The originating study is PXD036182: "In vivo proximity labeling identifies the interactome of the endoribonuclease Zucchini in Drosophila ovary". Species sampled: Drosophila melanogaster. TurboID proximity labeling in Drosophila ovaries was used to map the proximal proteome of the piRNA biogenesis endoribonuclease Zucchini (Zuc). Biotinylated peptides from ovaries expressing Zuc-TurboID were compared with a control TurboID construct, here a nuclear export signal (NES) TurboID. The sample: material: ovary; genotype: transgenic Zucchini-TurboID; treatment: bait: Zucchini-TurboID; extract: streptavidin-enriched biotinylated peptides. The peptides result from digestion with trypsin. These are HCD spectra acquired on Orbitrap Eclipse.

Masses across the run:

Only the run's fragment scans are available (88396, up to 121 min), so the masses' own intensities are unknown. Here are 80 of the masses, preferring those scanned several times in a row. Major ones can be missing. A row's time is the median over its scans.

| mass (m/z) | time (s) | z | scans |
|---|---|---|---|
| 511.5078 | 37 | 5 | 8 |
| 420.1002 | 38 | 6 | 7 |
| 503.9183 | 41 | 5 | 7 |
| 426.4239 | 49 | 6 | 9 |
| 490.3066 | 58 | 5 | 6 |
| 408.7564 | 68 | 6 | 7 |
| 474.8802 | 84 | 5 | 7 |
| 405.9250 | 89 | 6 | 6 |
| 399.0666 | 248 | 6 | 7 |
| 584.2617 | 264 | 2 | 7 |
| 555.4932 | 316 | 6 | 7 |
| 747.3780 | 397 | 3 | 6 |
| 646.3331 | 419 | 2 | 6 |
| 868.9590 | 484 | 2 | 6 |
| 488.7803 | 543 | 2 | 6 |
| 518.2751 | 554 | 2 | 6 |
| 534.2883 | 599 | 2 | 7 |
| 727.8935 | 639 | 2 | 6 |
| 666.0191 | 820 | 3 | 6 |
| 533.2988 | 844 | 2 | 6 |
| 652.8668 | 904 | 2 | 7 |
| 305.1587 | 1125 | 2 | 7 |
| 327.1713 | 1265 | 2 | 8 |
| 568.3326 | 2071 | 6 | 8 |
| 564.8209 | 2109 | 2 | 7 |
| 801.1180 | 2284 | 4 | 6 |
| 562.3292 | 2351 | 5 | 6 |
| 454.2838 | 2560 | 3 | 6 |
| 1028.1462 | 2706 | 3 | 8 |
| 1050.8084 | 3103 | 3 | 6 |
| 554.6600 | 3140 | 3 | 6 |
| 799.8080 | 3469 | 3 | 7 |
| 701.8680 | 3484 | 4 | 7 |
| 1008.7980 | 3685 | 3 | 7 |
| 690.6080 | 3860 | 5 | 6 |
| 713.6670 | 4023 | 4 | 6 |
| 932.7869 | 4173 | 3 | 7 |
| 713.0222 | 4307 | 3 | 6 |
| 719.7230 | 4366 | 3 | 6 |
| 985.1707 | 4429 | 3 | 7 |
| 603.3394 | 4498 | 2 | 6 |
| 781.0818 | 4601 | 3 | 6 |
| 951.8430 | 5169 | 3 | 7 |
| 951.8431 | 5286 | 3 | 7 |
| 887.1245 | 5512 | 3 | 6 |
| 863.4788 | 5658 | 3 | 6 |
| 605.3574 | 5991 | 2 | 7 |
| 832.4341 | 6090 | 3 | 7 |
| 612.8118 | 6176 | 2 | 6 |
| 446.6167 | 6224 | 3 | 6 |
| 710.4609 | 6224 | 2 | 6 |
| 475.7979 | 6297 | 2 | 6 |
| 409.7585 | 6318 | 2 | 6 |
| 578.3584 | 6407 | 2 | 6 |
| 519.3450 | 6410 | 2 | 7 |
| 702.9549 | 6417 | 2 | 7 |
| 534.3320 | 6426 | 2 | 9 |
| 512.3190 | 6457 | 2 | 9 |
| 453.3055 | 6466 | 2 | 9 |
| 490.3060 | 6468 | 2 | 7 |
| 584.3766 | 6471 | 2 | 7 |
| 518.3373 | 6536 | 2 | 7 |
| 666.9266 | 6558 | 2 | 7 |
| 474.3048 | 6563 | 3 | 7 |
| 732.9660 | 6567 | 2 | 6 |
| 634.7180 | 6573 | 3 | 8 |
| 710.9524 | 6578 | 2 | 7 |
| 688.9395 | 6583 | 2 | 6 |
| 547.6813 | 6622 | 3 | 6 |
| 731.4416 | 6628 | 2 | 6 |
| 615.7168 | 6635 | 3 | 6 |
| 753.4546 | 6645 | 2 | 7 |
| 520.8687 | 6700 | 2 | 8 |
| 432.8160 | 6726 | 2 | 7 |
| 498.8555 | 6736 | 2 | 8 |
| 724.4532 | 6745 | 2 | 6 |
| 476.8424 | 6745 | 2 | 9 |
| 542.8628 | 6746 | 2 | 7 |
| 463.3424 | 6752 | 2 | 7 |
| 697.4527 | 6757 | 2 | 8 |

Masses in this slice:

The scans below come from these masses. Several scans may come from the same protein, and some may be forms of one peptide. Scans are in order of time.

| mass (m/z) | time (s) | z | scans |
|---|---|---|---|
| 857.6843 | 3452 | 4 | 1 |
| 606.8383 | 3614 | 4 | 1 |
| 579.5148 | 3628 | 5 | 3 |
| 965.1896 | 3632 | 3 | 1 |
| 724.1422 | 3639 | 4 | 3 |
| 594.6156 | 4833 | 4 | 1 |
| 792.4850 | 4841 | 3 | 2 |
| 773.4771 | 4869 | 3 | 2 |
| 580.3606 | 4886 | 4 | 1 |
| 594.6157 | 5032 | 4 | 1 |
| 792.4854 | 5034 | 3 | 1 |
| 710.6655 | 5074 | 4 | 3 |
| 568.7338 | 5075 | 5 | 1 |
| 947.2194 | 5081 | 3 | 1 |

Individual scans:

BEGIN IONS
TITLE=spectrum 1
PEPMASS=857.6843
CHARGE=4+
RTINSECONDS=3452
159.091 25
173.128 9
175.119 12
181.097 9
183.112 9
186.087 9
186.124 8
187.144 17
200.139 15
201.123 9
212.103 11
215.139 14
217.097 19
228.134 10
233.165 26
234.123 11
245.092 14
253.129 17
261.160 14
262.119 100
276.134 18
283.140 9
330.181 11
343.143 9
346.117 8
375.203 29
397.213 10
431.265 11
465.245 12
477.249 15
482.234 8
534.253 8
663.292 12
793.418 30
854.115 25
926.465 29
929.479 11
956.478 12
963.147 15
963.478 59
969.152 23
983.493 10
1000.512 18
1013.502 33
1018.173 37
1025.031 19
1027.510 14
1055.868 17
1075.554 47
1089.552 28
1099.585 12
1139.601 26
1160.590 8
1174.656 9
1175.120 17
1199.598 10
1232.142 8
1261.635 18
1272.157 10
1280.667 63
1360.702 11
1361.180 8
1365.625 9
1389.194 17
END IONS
Assignments: 175.119 (y1 +R); 534.253 (y4 +ETE); 663.292 (y5 +E); 1365.625 (y12); 1025.031 (y18^2); 1075.554 (y19^2 +T); 1139.601 (y20^2 +K); 1175.120 (y21^2 +A); 1232.142 (y22^2 +N); 1280.667 (y23^2 +P); 854.115 (y23^3); 1389.194 (y25^2 +GC(cam)); 926.465 (y25^3); 969.152 (y26^3 +Q); 1018.173 (y27^3 +F); 1055.868 (y28^3 +L); 262.119 (b2 +FN); 375.203 (b3 +L); 1272.157 (y23-NH3^2); 245.092 (b2-NH3); 234.123 (a2); 186.087 (internal-QG); 187.144 (internal-TL-CO); 200.139 (internal-AK); 212.103 (internal-PN); 215.139 (internal-TL); 228.134 (internal-NL); 233.165 (internal-LF-CO); 261.160 (internal-LF); 276.134 (internal-FQ); 283.140 (internal-PNA); 346.117 (internal-QGC(cam))
Shortlist:
- FNLFQGC(cam)PNAKTSTLILRGGAEQFLEETER isolated at M+1 (confident)
Source protein: T-complex protein 1 subunit eta (CCT7, Q9VHL2)

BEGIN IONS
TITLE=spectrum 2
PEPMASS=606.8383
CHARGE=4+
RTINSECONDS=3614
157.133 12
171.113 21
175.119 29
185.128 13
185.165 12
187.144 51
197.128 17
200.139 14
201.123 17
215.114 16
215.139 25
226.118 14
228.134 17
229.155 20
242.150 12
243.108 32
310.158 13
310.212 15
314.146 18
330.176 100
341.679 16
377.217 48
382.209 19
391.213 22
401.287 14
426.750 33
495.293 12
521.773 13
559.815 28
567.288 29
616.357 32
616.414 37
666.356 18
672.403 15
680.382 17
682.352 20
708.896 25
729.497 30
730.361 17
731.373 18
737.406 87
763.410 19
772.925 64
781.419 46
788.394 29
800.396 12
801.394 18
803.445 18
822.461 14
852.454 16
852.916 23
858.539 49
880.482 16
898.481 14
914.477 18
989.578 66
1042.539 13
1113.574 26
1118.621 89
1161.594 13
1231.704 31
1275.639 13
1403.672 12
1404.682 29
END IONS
Assignments: 175.119 (y1 +R); 401.287 (y3 +LL); 616.414 (y5 +SK); 729.497 (y6 +L); 858.539 (y7 +E); 989.578 (y8 +M); 495.293 (y8^2); 1118.621 (y9 +E); 559.815 (y9^2); 1231.704 (y10 +I); 616.357 (y10^2); 680.382 (y12^2 +GA); 708.896 (y13^2 +G); 737.406 (y14^2 +G); 772.925 (y15^2 +A); 822.461 (y16^2 +V); 215.139 (b2 +TI); 682.352 (b6); 341.679 (b6^2); 781.419 (b7 +V); 391.213 (b7^2); 880.482 (b8 +V); 197.128 (b2-H2O); 763.410 (b7-H2O); 382.209 (b7-H2O^2); 187.144 (a2); 157.133 (internal-AI-CO); 171.113 (internal-VA); 185.128 (internal-AI); 201.123 (internal-LS); 228.134 (internal-VAG); 242.150 (internal-GAI); 243.108 (internal-AGGG)
Shortlist:
- TIKHDSVVAGGGAIEMELSKLLR (confident)
Source protein: T-complex protein 1 subunit eta (CCT7, Q9VHL2)

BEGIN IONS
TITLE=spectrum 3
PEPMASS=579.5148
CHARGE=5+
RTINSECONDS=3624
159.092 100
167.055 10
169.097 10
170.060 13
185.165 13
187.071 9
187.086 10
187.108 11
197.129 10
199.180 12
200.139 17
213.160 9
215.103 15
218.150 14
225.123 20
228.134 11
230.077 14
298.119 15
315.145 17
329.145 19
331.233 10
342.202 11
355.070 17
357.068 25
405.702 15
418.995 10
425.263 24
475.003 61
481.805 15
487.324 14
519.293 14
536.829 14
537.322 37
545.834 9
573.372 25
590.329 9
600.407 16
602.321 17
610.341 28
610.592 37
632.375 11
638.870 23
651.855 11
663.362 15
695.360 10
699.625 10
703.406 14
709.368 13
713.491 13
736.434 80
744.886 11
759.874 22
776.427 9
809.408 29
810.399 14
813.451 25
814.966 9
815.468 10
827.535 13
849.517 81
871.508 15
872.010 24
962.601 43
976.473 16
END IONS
Assignments: 218.150 (y2 +AK); 331.233 (y3 +L); 573.372 (y5 +NK); 736.434 (y6 +Y); 849.517 (y7 +L); 425.263 (y7^2); 962.601 (y8 +I); 481.805 (y8^2); 545.834 (y9^2 +Q); 638.870 (y10^2 +W); 215.103 (b2 +VD); 329.145 (b3 +N); 976.473 (b8); 602.321 (b10^2 +KV); 651.855 (b11^2 +V); 709.368 (b12^2 +D); 744.886 (b13^2 +A); 809.408 (b14^2 +E); 200.139 (y2-H2O); 537.322 (y9-NH3^2); 187.108 (a2); 187.071 (internal-DA); 230.077 (internal-DN); 315.145 (internal-WQ); 519.293 (internal-YQKV); 159.092 (W immonium)
Shortlist:
- VDNVKEYQKVVDAEWQILYNKLAK (confident)
Source protein: T-complex protein 1 subunit eta (CCT7, Q9VHL2)

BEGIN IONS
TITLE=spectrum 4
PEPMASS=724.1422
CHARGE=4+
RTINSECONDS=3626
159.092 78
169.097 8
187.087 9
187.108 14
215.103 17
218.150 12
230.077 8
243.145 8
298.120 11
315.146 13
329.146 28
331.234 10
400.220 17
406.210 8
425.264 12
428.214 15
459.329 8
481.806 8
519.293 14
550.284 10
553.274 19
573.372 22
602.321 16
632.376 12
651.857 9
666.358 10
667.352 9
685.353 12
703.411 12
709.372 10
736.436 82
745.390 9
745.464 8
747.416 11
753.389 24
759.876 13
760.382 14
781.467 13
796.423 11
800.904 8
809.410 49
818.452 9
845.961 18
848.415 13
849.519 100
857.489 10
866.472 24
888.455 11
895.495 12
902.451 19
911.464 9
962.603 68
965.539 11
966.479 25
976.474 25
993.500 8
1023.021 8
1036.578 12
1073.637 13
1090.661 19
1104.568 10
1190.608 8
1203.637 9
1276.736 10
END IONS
The same neutral mass as scan 3, at another charge and at about the same time. Shared peaks include that scan's y2, y3, y5, y6, y7, y7^2, y8 and y8^2.
Assignments: 218.150 (y2 +AK); 331.234 (y3 +L); 459.329 (y4 +K); 573.372 (y5 +N); 736.436 (y6 +Y); 849.519 (y7 +L); 425.264 (y7^2); 962.603 (y8 +I); 481.806 (y8^2); 1090.661 (y9 +Q); 1276.736 (y10 +W); 796.423 (y13^2 +DAE); 845.961 (y14^2 +V); 895.495 (y15^2 +V); 215.103 (b2 +VD); 329.146 (b3 +N); 428.214 (b4 +V); 685.353 (b6 +KE); 848.415 (b7 +Y); 976.474 (b8 +Q); 1104.568 (b9 +K); 1203.637 (b10 +V); 602.321 (b10^2); 651.857 (b11^2 +V); 709.372 (b12^2 +D); 809.410 (b14^2 +AE); 902.451 (b15^2 +W); 966.479 (b16^2 +Q); 1023.021 (b17^2 +I); 1073.637 (y9-NH3); 800.904 (b14-NH3^2); 187.108 (a2); 400.220 (a4); 230.077 (internal-DN); 243.145 (internal-NK); 315.146 (internal-WQ); 406.210 (internal-YNK); 519.293 (internal-YQKV); 159.092 (W immonium)
Shortlist:
- VDNVKEYQKVVDAEWQILYNKLAK (confident)
Source protein: T-complex protein 1 subunit eta (CCT7, Q9VHL2)

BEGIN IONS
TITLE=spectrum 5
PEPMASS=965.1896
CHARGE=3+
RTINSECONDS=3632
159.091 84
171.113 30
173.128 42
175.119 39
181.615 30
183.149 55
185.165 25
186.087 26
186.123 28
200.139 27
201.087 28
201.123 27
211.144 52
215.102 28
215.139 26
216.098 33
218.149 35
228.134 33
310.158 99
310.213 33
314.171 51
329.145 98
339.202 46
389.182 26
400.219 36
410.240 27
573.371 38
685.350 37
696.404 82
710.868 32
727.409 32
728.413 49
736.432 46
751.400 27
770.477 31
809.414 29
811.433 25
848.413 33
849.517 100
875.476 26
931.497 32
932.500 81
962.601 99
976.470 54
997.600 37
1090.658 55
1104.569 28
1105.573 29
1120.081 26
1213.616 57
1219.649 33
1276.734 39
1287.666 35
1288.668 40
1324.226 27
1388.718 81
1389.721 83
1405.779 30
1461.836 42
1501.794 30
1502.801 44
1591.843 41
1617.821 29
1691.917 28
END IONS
The same neutral mass as scan 4, at another charge and at about the same time. Recurring here: that scan's b14^2, y2, y5, y6, y7, y8, y9 and y10.
Assignments: 218.149 (y2 +AK); 573.371 (y5 +NKL); 736.432 (y6 +Y); 849.517 (y7 +L); 962.601 (y8 +I); 1090.658 (y9 +Q); 1276.734 (y10 +W); 1405.779 (y11 +E); 1591.843 (y13 +DA); 215.102 (b2 +VD); 329.145 (b3 +N); 685.350 (b6 +VKE); 848.413 (b7 +Y); 976.470 (b8 +Q); 1104.569 (b9 +K); 1617.821 (b14); 809.414 (b14^2); 200.139 (y2-H2O); 201.123 (y2-NH3); 314.171 (internal-VVD); 159.091 (W immonium); 1105.573 (b9 13C)
Shortlist:
- VDNVKEYQKVVDAEWQILYNKLAK (confident)
Source protein: T-complex protein 1 subunit eta (CCT7, Q9VHL2)

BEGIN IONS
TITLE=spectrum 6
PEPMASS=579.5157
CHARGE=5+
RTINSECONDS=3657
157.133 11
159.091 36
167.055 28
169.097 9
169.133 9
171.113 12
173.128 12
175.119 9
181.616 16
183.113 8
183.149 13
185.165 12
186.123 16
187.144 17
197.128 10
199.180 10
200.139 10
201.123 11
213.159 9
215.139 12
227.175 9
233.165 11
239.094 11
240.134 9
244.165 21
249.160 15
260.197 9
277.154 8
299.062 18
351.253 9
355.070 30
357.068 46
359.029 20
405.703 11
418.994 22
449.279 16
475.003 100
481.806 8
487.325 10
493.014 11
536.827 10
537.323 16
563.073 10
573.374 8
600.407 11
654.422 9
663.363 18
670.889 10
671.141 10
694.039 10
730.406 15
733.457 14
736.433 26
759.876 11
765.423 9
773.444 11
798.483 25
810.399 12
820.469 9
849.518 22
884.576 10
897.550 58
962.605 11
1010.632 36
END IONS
Same neutral mass as scan 4, in a different charge state. Recurring here: that scan's y5, y6, y7, y8 and y8^2.
Assignments: 573.374 (y5); 736.433 (y6 +Y); 849.518 (y7 +L); 962.605 (y8 +I); 481.806 (y8^2); 200.139 (y2-H2O); 201.123 (y2-NH3); 537.323 (y9-NH3^2); 730.406 (y12-NH3^2); 159.091 (W immonium)
Shortlist:
- VDNVKEYQKVVDAEWQILYNKLAK (possible)
Source protein: T-complex protein 1 subunit eta (CCT7, Q9VHL2), if the peptide is right

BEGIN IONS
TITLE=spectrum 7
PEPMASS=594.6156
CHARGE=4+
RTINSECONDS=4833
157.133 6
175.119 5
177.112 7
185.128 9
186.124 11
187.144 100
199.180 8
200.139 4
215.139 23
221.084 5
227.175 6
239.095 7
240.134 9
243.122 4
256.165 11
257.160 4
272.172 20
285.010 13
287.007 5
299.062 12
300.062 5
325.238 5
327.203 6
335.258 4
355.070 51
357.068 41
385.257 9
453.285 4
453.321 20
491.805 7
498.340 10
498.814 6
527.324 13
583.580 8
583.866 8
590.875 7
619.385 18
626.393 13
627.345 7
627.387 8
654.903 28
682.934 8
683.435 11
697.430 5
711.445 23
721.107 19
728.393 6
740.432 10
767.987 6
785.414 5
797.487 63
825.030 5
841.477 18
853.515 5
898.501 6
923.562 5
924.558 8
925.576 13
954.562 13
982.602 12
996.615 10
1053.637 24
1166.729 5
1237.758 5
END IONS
Assignments: 175.119 (y1 +R); 272.172 (y2 +P); 385.257 (y3 +I); 498.340 (y4 +I); 627.387 (y5 +E); 797.487 (y7 +GL); 982.602 (y8 +K(cam)); 491.805 (y8^2); 1053.637 (y9 +A); 527.324 (y9^2); 1166.729 (y10 +I); 583.866 (y10^2); 1237.758 (y11 +A); 619.385 (y11^2); 654.903 (y12^2 +A); 711.445 (y13^2 +I); 767.987 (y14^2 +L); 721.107 (y20^3); 215.139 (b2 +TI); 728.393 (b7); 841.477 (b8 +L); 954.562 (b9 +L); 697.430 (b14^2); 453.285 (b5-H2O); 187.144 (a2); 157.133 (internal-IA-CO); 185.128 (internal-IA); 186.124 (internal-GK); 199.180 (internal-LL-CO); 227.175 (internal-LL); 256.165 (internal-IAA); 257.160 (internal-AK(cam)); 327.203 (internal-AAIA)
Shortlist:
- TIAGKEQLLIAAIAK(cam)GLEIIPR (likely)
Source protein: T-complex protein 1 subunit eta (CCT7, Q9VHL2), if the peptide is right

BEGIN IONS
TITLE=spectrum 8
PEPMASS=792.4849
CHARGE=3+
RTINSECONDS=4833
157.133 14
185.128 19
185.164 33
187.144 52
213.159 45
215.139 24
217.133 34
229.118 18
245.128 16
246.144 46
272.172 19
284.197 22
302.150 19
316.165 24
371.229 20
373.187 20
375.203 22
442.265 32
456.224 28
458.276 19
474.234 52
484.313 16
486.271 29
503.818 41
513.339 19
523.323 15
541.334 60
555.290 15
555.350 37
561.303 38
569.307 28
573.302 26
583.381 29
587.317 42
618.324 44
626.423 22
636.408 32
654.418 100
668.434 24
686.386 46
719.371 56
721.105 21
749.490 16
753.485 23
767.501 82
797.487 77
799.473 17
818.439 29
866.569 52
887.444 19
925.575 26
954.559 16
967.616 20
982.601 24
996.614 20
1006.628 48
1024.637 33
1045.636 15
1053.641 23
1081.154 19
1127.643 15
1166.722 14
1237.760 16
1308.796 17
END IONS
Assignments: 272.172 (y2 +PR); 797.487 (y7); 982.601 (y8 +K(cam)); 1053.641 (y9 +A); 1166.722 (y10 +I); 1237.760 (y11 +A); 1308.796 (y12 +A); 1045.636 (y19^2); 1081.154 (y20^2 +A); 721.105 (y20^3); 215.139 (b2 +TI); 954.559 (b9); 187.144 (a2)
Shortlist:
- TIAGKEQLLIAAIAK(cam)GLEIIPR (possible)
Source protein: T-complex protein 1 subunit eta (CCT7, Q9VHL2), if the peptide is right

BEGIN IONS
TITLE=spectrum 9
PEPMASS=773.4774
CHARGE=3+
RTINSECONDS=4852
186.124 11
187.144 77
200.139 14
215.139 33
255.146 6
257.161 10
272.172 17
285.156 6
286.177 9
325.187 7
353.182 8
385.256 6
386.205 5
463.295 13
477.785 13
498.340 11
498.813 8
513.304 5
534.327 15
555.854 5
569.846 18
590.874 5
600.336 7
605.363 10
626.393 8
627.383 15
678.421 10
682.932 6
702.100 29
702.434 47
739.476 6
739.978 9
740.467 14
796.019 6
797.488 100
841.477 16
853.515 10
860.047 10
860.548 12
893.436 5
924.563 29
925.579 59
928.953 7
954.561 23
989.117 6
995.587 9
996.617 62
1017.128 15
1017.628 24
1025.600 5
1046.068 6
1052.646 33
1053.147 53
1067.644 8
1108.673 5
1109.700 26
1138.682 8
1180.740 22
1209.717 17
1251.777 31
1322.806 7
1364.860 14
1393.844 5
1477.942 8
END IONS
Assignments: 272.172 (y2 +PR); 385.256 (y3 +I); 498.340 (y4 +I); 627.383 (y5 +E); 740.467 (y6 +L); 797.488 (y7 +G); 925.579 (y8 +K); 463.295 (y8^2); 996.617 (y9 +A); 498.813 (y9^2); 1109.700 (y10 +I); 1180.740 (y11 +A); 590.874 (y11^2); 1251.777 (y12 +A); 626.393 (y12^2); 1364.860 (y13 +I); 682.932 (y13^2); 1477.942 (y14 +L); 739.476 (y14^2); 796.019 (y15^2 +L); 860.047 (y16^2 +Q); 924.563 (y17^2 +E); 1017.128 (y19^2 +GK); 678.421 (y19^3); 1052.646 (y20^2 +A); 702.100 (y20^3); 215.139 (b2 +TI); 286.177 (b3 +A); 600.336 (b6 +GKE); 841.477 (b8 +QL); 954.561 (b9 +L); 477.785 (b9^2); 1067.644 (b10 +I); 534.327 (b10^2); 1138.682 (b11 +A); 569.846 (b11^2); 1209.717 (b12 +A); 605.363 (b12^2); 1322.806 (b13 +I); 1393.844 (b14 +A); 255.146 (y2-NH3); 325.187 (b4-H2O); 187.144 (a2); 186.124 (internal-GK); 200.139 (internal-AK); 257.161 (internal-AGK); 386.205 (internal-KEQ); 702.434 (y20^3 13C); 739.978 (y14^2 13C); 860.548 (y16^2 13C); 1017.628 (y19^2 13C); 1053.147 (y20^2 13C)
Shortlist:
- TIAGKEQLLIAAIAKGLEIIPR (confident)
Source protein: T-complex protein 1 subunit eta (CCT7, Q9VHL2)

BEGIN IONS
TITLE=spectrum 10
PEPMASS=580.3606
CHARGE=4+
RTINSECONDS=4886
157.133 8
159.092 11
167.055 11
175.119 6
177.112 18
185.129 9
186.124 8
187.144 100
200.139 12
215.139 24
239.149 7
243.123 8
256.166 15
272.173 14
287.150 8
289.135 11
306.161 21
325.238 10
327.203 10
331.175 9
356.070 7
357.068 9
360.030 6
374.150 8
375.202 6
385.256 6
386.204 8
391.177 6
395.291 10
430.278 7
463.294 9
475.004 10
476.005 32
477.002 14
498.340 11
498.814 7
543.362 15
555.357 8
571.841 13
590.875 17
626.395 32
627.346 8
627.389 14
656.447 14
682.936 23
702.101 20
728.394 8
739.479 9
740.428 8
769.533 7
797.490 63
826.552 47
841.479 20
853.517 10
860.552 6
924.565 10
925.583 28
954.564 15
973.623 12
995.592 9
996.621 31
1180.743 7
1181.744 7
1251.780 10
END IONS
The same neutral mass as scan 9, at another charge. Shared peaks include that scan's y11, y11^2, y12, y12^2, y13^2, y14^2, y17^2 and y20^3.
Assignments: 175.119 (y1 +R); 272.173 (y2 +P); 385.256 (y3 +I); 498.340 (y4 +I); 627.389 (y5 +E); 797.490 (y7 +GL); 925.583 (y8 +K); 463.294 (y8^2); 996.621 (y9 +A); 498.814 (y9^2); 555.357 (y10^2 +I); 1180.743 (y11 +A); 590.875 (y11^2); 1251.780 (y12 +A); 626.395 (y12^2); 682.936 (y13^2 +I); 739.479 (y14^2 +L); 924.565 (y17^2 +EQL); 702.101 (y20^3 +AGK); 215.139 (b2 +TI); 728.394 (b7); 841.479 (b8 +L); 954.564 (b9 +L); 187.144 (a2); 157.133 (internal-IA-CO); 185.129 (internal-IA); 186.124 (internal-GK); 200.139 (internal-AK); 256.166 (internal-IAA); 327.203 (internal-AAIA); 386.204 (internal-KEQ); 1181.744 (y11 13C)
Shortlist:
- TIAGKEQLLIAAIAKGLEIIPR (confident)
Source protein: T-complex protein 1 subunit eta (CCT7, Q9VHL2)

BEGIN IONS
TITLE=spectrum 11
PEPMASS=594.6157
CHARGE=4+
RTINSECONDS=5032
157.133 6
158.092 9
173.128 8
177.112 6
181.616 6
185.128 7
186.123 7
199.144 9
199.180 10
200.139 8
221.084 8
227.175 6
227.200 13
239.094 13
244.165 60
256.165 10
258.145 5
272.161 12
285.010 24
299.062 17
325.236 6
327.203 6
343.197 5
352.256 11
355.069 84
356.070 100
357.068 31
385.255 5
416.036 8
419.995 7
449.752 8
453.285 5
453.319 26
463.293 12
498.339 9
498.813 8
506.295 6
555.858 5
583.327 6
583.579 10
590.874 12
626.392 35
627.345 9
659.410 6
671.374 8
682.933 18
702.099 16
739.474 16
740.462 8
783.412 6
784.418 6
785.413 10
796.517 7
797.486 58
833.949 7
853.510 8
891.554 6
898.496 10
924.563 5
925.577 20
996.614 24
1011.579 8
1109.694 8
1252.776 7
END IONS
Assignments: 385.255 (y3 +IPR); 498.339 (y4 +I); 740.462 (y6 +LE); 797.486 (y7 +G); 925.577 (y8 +K); 463.293 (y8^2); 996.614 (y9 +A); 498.813 (y9^2); 1109.694 (y10 +I); 590.874 (y11^2 +A); 626.392 (y12^2 +A); 682.933 (y13^2 +I); 739.474 (y14^2 +L); 924.563 (y17^2 +EQL); 659.410 (y18^3 +K); 272.161 (b2 +(cam)-TI); 343.197 (b3 +A); 785.413 (b7); 898.496 (b8 +L); 449.752 (b8^2); 1011.579 (b9 +L); 506.295 (b9^2); 702.099 (b20^3); 158.092 (y1-NH3); 244.165 (a2); 157.133 (internal-IA-CO); 185.128 (internal-IA); 186.123 (internal-GK); 199.180 (internal-LL-CO); 200.139 (internal-AK); 227.175 (internal-LL); 256.165 (internal-IAA); 258.145 (internal-KE); 327.203 (internal-AAIA)
Shortlist:
- (cam)-TIAGKEQLLIAAIAKGLEIIPR (possible)
Source protein: T-complex protein 1 subunit eta (CCT7, Q9VHL2), if the peptide is right

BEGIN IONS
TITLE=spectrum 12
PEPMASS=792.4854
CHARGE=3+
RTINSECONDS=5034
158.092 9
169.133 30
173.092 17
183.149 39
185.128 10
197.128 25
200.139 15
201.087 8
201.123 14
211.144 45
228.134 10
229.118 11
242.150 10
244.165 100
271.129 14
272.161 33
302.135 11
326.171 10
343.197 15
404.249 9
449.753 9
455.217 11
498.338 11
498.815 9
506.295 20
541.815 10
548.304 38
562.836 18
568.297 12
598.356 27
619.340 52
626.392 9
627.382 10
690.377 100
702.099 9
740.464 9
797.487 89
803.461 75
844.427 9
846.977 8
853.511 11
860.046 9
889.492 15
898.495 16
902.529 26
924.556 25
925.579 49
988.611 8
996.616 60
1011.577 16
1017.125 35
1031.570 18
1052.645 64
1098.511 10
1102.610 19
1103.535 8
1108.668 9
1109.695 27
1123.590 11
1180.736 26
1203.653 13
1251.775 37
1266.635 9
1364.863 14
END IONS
Assignments: 498.338 (y4); 627.382 (y5 +E); 740.464 (y6 +L); 797.487 (y7 +G); 925.579 (y8 +K); 996.616 (y9 +A); 498.815 (y9^2); 1109.695 (y10 +I); 1180.736 (y11 +A); 1251.775 (y12 +A); 626.392 (y12^2); 1364.863 (y13 +I); 860.046 (y16^2 +QLL); 924.556 (y17^2 +E); 988.611 (y18^2 +K); 1017.125 (y19^2 +G); 702.099 (y20^3 +A); 272.161 (b2 +(cam)-TI); 343.197 (b3 +A); 898.495 (b8); 449.753 (b8^2); 1011.577 (b9 +L); 506.295 (b9^2); 562.836 (b10^2 +I); 598.356 (b11^2 +A); 1052.645 (b20^2); 158.092 (y1-NH3); 244.165 (a2); 183.149 (internal-IP-CO); 185.128 (internal-IA); 200.139 (internal-AK); 211.144 (internal-IP); 242.150 (internal-QL)
Shortlist:
- (cam)-TIAGKEQLLIAAIAKGLEIIPR (possible)
Source protein: T-complex protein 1 subunit eta (CCT7, Q9VHL2), if the peptide is right

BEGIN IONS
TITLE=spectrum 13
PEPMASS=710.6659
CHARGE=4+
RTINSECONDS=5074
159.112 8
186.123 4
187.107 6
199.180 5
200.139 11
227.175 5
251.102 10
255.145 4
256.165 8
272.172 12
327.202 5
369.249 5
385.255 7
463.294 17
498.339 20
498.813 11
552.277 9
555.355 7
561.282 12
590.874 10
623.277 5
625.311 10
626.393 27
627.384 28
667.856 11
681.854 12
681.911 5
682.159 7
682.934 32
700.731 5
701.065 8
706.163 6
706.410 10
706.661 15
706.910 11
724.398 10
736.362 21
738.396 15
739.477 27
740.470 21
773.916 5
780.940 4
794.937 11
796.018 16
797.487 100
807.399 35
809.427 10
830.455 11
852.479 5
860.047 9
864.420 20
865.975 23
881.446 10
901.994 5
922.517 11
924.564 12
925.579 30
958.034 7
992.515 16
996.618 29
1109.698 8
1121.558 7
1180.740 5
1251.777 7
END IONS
Compared with scan 10, this peptide measures about 521.22 Da heavier. Shared peaks include scan 10's y10^2, y11, y11^2, y12, y12^2, y13^2, y14^2 and y17^2. Moved by the same mass: scan 10's b2 to 736.362 (b6 here).
Assignments: 272.172 (y2 +PR); 385.255 (y3 +I); 498.339 (y4 +I); 627.384 (y5 +E); 740.470 (y6 +L); 797.487 (y7 +G); 925.579 (y8 +K); 463.294 (y8^2); 996.618 (y9 +A); 498.813 (y9^2); 1109.698 (y10 +I); 555.355 (y10^2); 1180.740 (y11 +A); 590.874 (y11^2); 1251.777 (y12 +A); 626.393 (y12^2); 682.934 (y13^2 +I); 739.477 (y14^2 +L); 796.018 (y15^2 +L); 860.047 (y16^2 +Q); 924.564 (y17^2 +E); 681.911 (y25^4); 623.277 (b5); 736.362 (b6 +I); 807.399 (b7 +A); 864.420 (b8 +G); 992.515 (b9 +K); 1121.558 (b10 +E); 561.282 (b10^2); 625.311 (b11^2 +Q); 681.854 (b12^2 +L); 738.396 (b13^2 +L); 794.937 (b14^2 +I); 830.455 (b15^2 +A); 865.975 (b16^2 +A); 922.517 (b17^2 +I); 958.034 (b18^2 +A); 700.731 (b20^3 +KG); 255.145 (y2-NH3); 552.277 (b10-H2O^2); 251.102 (a2); 706.163 (prec-H2O^4); 706.410 (prec-NH3^4); 186.123 (internal-GK); 199.180 (internal-LL-CO); 200.139 (internal-AK); 227.175 (internal-LL); 256.165 (internal-IAA); 327.202 (internal-AAIA); 369.249 (internal-LIAA); 682.159 (y25^4 13C); 701.065 (b20^3 13C); 706.661 (prec-NH3^4 13C); 706.910 (prec-NH3^4 13C2)
Shortlist:
- DYSRTIAGKEQLLIAAIAKGLEIIPR (confident)
Source protein: T-complex protein 1 subunit eta (CCT7, Q9VHL2)

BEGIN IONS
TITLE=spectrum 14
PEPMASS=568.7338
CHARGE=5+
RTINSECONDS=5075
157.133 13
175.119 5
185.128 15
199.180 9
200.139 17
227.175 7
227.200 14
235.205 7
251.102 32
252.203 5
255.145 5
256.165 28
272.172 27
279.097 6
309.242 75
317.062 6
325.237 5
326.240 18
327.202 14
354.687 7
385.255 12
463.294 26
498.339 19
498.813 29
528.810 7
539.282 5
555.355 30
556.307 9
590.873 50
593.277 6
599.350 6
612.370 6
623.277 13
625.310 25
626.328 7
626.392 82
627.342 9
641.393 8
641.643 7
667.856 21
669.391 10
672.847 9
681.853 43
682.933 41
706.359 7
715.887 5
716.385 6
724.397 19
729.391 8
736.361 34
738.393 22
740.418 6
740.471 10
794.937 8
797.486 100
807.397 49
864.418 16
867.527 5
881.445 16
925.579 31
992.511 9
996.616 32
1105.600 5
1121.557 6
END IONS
Same neutral mass as scan 13, at another charge and at about the same time. Shared peaks include that scan's y8, y8^2, y9, y9^2, y10^2, y11^2, y12^2 and y13^2.
Assignments: 175.119 (y1 +R); 272.172 (y2 +P); 385.255 (y3 +I); 498.339 (y4 +I); 740.471 (y6 +LE); 797.486 (y7 +G); 925.579 (y8 +K); 463.294 (y8^2); 996.616 (y9 +A); 498.813 (y9^2); 555.355 (y10^2 +I); 590.873 (y11^2 +A); 626.392 (y12^2 +A); 682.933 (y13^2 +I); 279.097 (b2 +DY); 623.277 (b5 +SRT); 736.361 (b6 +I); 807.397 (b7 +A); 864.418 (b8 +G); 992.511 (b9 +K); 1121.557 (b10 +E); 625.310 (b11^2 +Q); 681.853 (b12^2 +L); 738.393 (b13^2 +L); 794.937 (b14^2 +I); 255.145 (y2-NH3); 672.847 (b12-H2O^2); 729.391 (b13-H2O^2); 251.102 (a2); 157.133 (internal-IA-CO); 185.128 (internal-IA); 199.180 (internal-LL-CO); 200.139 (internal-AK); 227.175 (internal-LL); 256.165 (internal-IAA); 327.202 (internal-AAIA)
Shortlist:
- DYSRTIAGKEQLLIAAIAKGLEIIPR (confident)
Source protein: T-complex protein 1 subunit eta (CCT7, Q9VHL2)

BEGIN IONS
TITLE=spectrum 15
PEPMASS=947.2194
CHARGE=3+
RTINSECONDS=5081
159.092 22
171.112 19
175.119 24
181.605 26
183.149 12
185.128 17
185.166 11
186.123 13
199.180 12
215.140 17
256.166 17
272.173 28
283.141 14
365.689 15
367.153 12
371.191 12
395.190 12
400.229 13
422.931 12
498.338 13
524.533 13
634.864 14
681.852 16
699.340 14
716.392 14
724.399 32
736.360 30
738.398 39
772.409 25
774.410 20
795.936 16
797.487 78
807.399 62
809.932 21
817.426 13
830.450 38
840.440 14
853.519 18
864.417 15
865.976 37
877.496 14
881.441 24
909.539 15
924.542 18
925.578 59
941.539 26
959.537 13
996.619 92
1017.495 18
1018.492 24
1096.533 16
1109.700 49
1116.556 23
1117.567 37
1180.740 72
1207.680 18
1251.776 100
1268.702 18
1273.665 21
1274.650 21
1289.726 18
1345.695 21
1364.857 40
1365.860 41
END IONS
The same neutral mass as scan 13, in a different charge state and at about the same time. Recurring here: scan 13's y2, y4, y7, y8, y9, y10, y11 and y12.
Assignments: 175.119 (y1 +R); 272.173 (y2 +P); 498.338 (y4 +II); 797.487 (y7 +GLE); 925.578 (y8 +K); 996.619 (y9 +A); 1109.700 (y10 +I); 1180.740 (y11 +A); 1251.776 (y12 +A); 1364.857 (y13 +I); 736.360 (b6); 807.399 (b7 +A); 864.417 (b8 +G); 681.852 (b12^2); 738.398 (b13^2 +L); 830.450 (b15^2 +IA); 865.976 (b16^2 +A); 941.539 (prec-NH3^3); 171.112 (internal-GL); 186.123 (internal-GK); 215.140 (internal-TI); 371.191 (internal-EQL); 1365.860 (y13 13C)
Shortlist:
- DYSRTIAGKEQLLIAAIAKGLEIIPR (confident)
Source protein: T-complex protein 1 subunit eta (CCT7, Q9VHL2)
Likely also present: ALALDLVRGEIDQVAGVVNMSWVQPR (3+, m/z 946.18): 185.128 (b2); 256.166 (b3); 400.229 (y3); 772.409 (y6); 1017.495 (y8); 1116.556 (y9)

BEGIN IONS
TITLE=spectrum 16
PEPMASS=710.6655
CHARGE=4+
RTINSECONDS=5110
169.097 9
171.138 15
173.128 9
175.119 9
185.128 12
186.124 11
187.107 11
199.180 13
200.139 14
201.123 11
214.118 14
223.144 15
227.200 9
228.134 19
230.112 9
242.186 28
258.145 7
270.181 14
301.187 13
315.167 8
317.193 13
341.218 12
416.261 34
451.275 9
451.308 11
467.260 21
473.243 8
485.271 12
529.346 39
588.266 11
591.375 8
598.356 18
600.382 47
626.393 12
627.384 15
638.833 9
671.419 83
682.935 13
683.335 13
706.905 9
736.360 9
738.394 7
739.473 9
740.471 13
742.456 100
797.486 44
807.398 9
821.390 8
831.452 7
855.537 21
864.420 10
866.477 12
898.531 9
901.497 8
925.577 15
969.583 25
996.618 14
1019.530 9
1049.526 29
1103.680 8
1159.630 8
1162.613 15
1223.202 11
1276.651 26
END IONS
The same neutral mass as scan 14, in a different charge state. The peaks in common include that scan's b13^2, y1, y6, y7, y8, y9, y12^2 and y13^2.
Assignments: 175.119 (y1 +R); 627.384 (y5); 740.471 (y6 +L); 797.486 (y7 +G); 925.577 (y8 +K); 996.618 (y9 +A); 626.393 (y12^2 +AAI); 682.935 (y13^2 +I); 739.473 (y14^2 +L); 736.360 (b6); 807.398 (b7 +A); 864.420 (b8 +G); 738.394 (b13^2)
Shortlist:
- DYSRTIAGKEQLLIAAIAKGLEIIPR (probable)
Source protein: T-complex protein 1 subunit eta (CCT7, Q9VHL2)
Likely also present: LKPDFIDGYINLAAALVAAR (3+, m/z 711.07): 242.186 (b2); 317.193 (y3); 416.261 (y4); 529.346 (y5); 600.382 (y6); 671.419 (y7); 742.456 (y8); 855.537 (y9); 969.583 (y10); 1049.526 (b9); 1162.613 (b10); 1276.651 (b11)

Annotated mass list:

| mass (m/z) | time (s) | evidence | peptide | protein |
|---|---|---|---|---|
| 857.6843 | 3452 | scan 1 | FNLFQGC(cam)PNAKTSTLILRGGAEQFLEETER isolated at M+1 | CCT7 |
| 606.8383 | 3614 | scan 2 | TIKHDSVVAGGGAIEMELSKLLR | CCT7 |
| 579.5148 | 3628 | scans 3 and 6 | VDNVKEYQKVVDAEWQILYNKLAK | CCT7 |
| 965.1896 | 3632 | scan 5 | VDNVKEYQKVVDAEWQILYNKLAK | CCT7 |
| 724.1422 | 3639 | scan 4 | VDNVKEYQKVVDAEWQILYNKLAK | CCT7 |
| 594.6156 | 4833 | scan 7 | TIAGKEQLLIAAIAK(cam)GLEIIPR (uncertain) | CCT7, if the peptide is right |
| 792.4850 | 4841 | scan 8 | TIAGKEQLLIAAIAK(cam)GLEIIPR (only a guess) | CCT7, if the peptide is right |
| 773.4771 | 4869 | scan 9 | TIAGKEQLLIAAIAKGLEIIPR | CCT7 |
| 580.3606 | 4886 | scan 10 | TIAGKEQLLIAAIAKGLEIIPR | CCT7 |
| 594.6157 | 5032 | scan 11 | (cam)-TIAGKEQLLIAAIAKGLEIIPR (only a guess) | CCT7, if the peptide is right |
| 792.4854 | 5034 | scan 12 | (cam)-TIAGKEQLLIAAIAKGLEIIPR (only a guess) | CCT7, if the peptide is right |
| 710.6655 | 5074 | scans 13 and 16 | DYSRTIAGKEQLLIAAIAKGLEIIPR | CCT7 |
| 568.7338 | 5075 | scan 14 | DYSRTIAGKEQLLIAAIAKGLEIIPR | CCT7 |
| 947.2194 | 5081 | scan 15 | DYSRTIAGKEQLLIAAIAKGLEIIPR | CCT7 |

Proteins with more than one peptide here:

- Scans 1, 2, 3, 4, 5, 9, 10, 13, 14, 15 and 16: 5 peptides of T-complex protein 1 subunit eta (CCT7, Q9VHL2). These scans cover residues 256-279, 357-386 and 398-446 of its 544 residues. Scans 6, 7, 8, 11 and 12 may belong here too.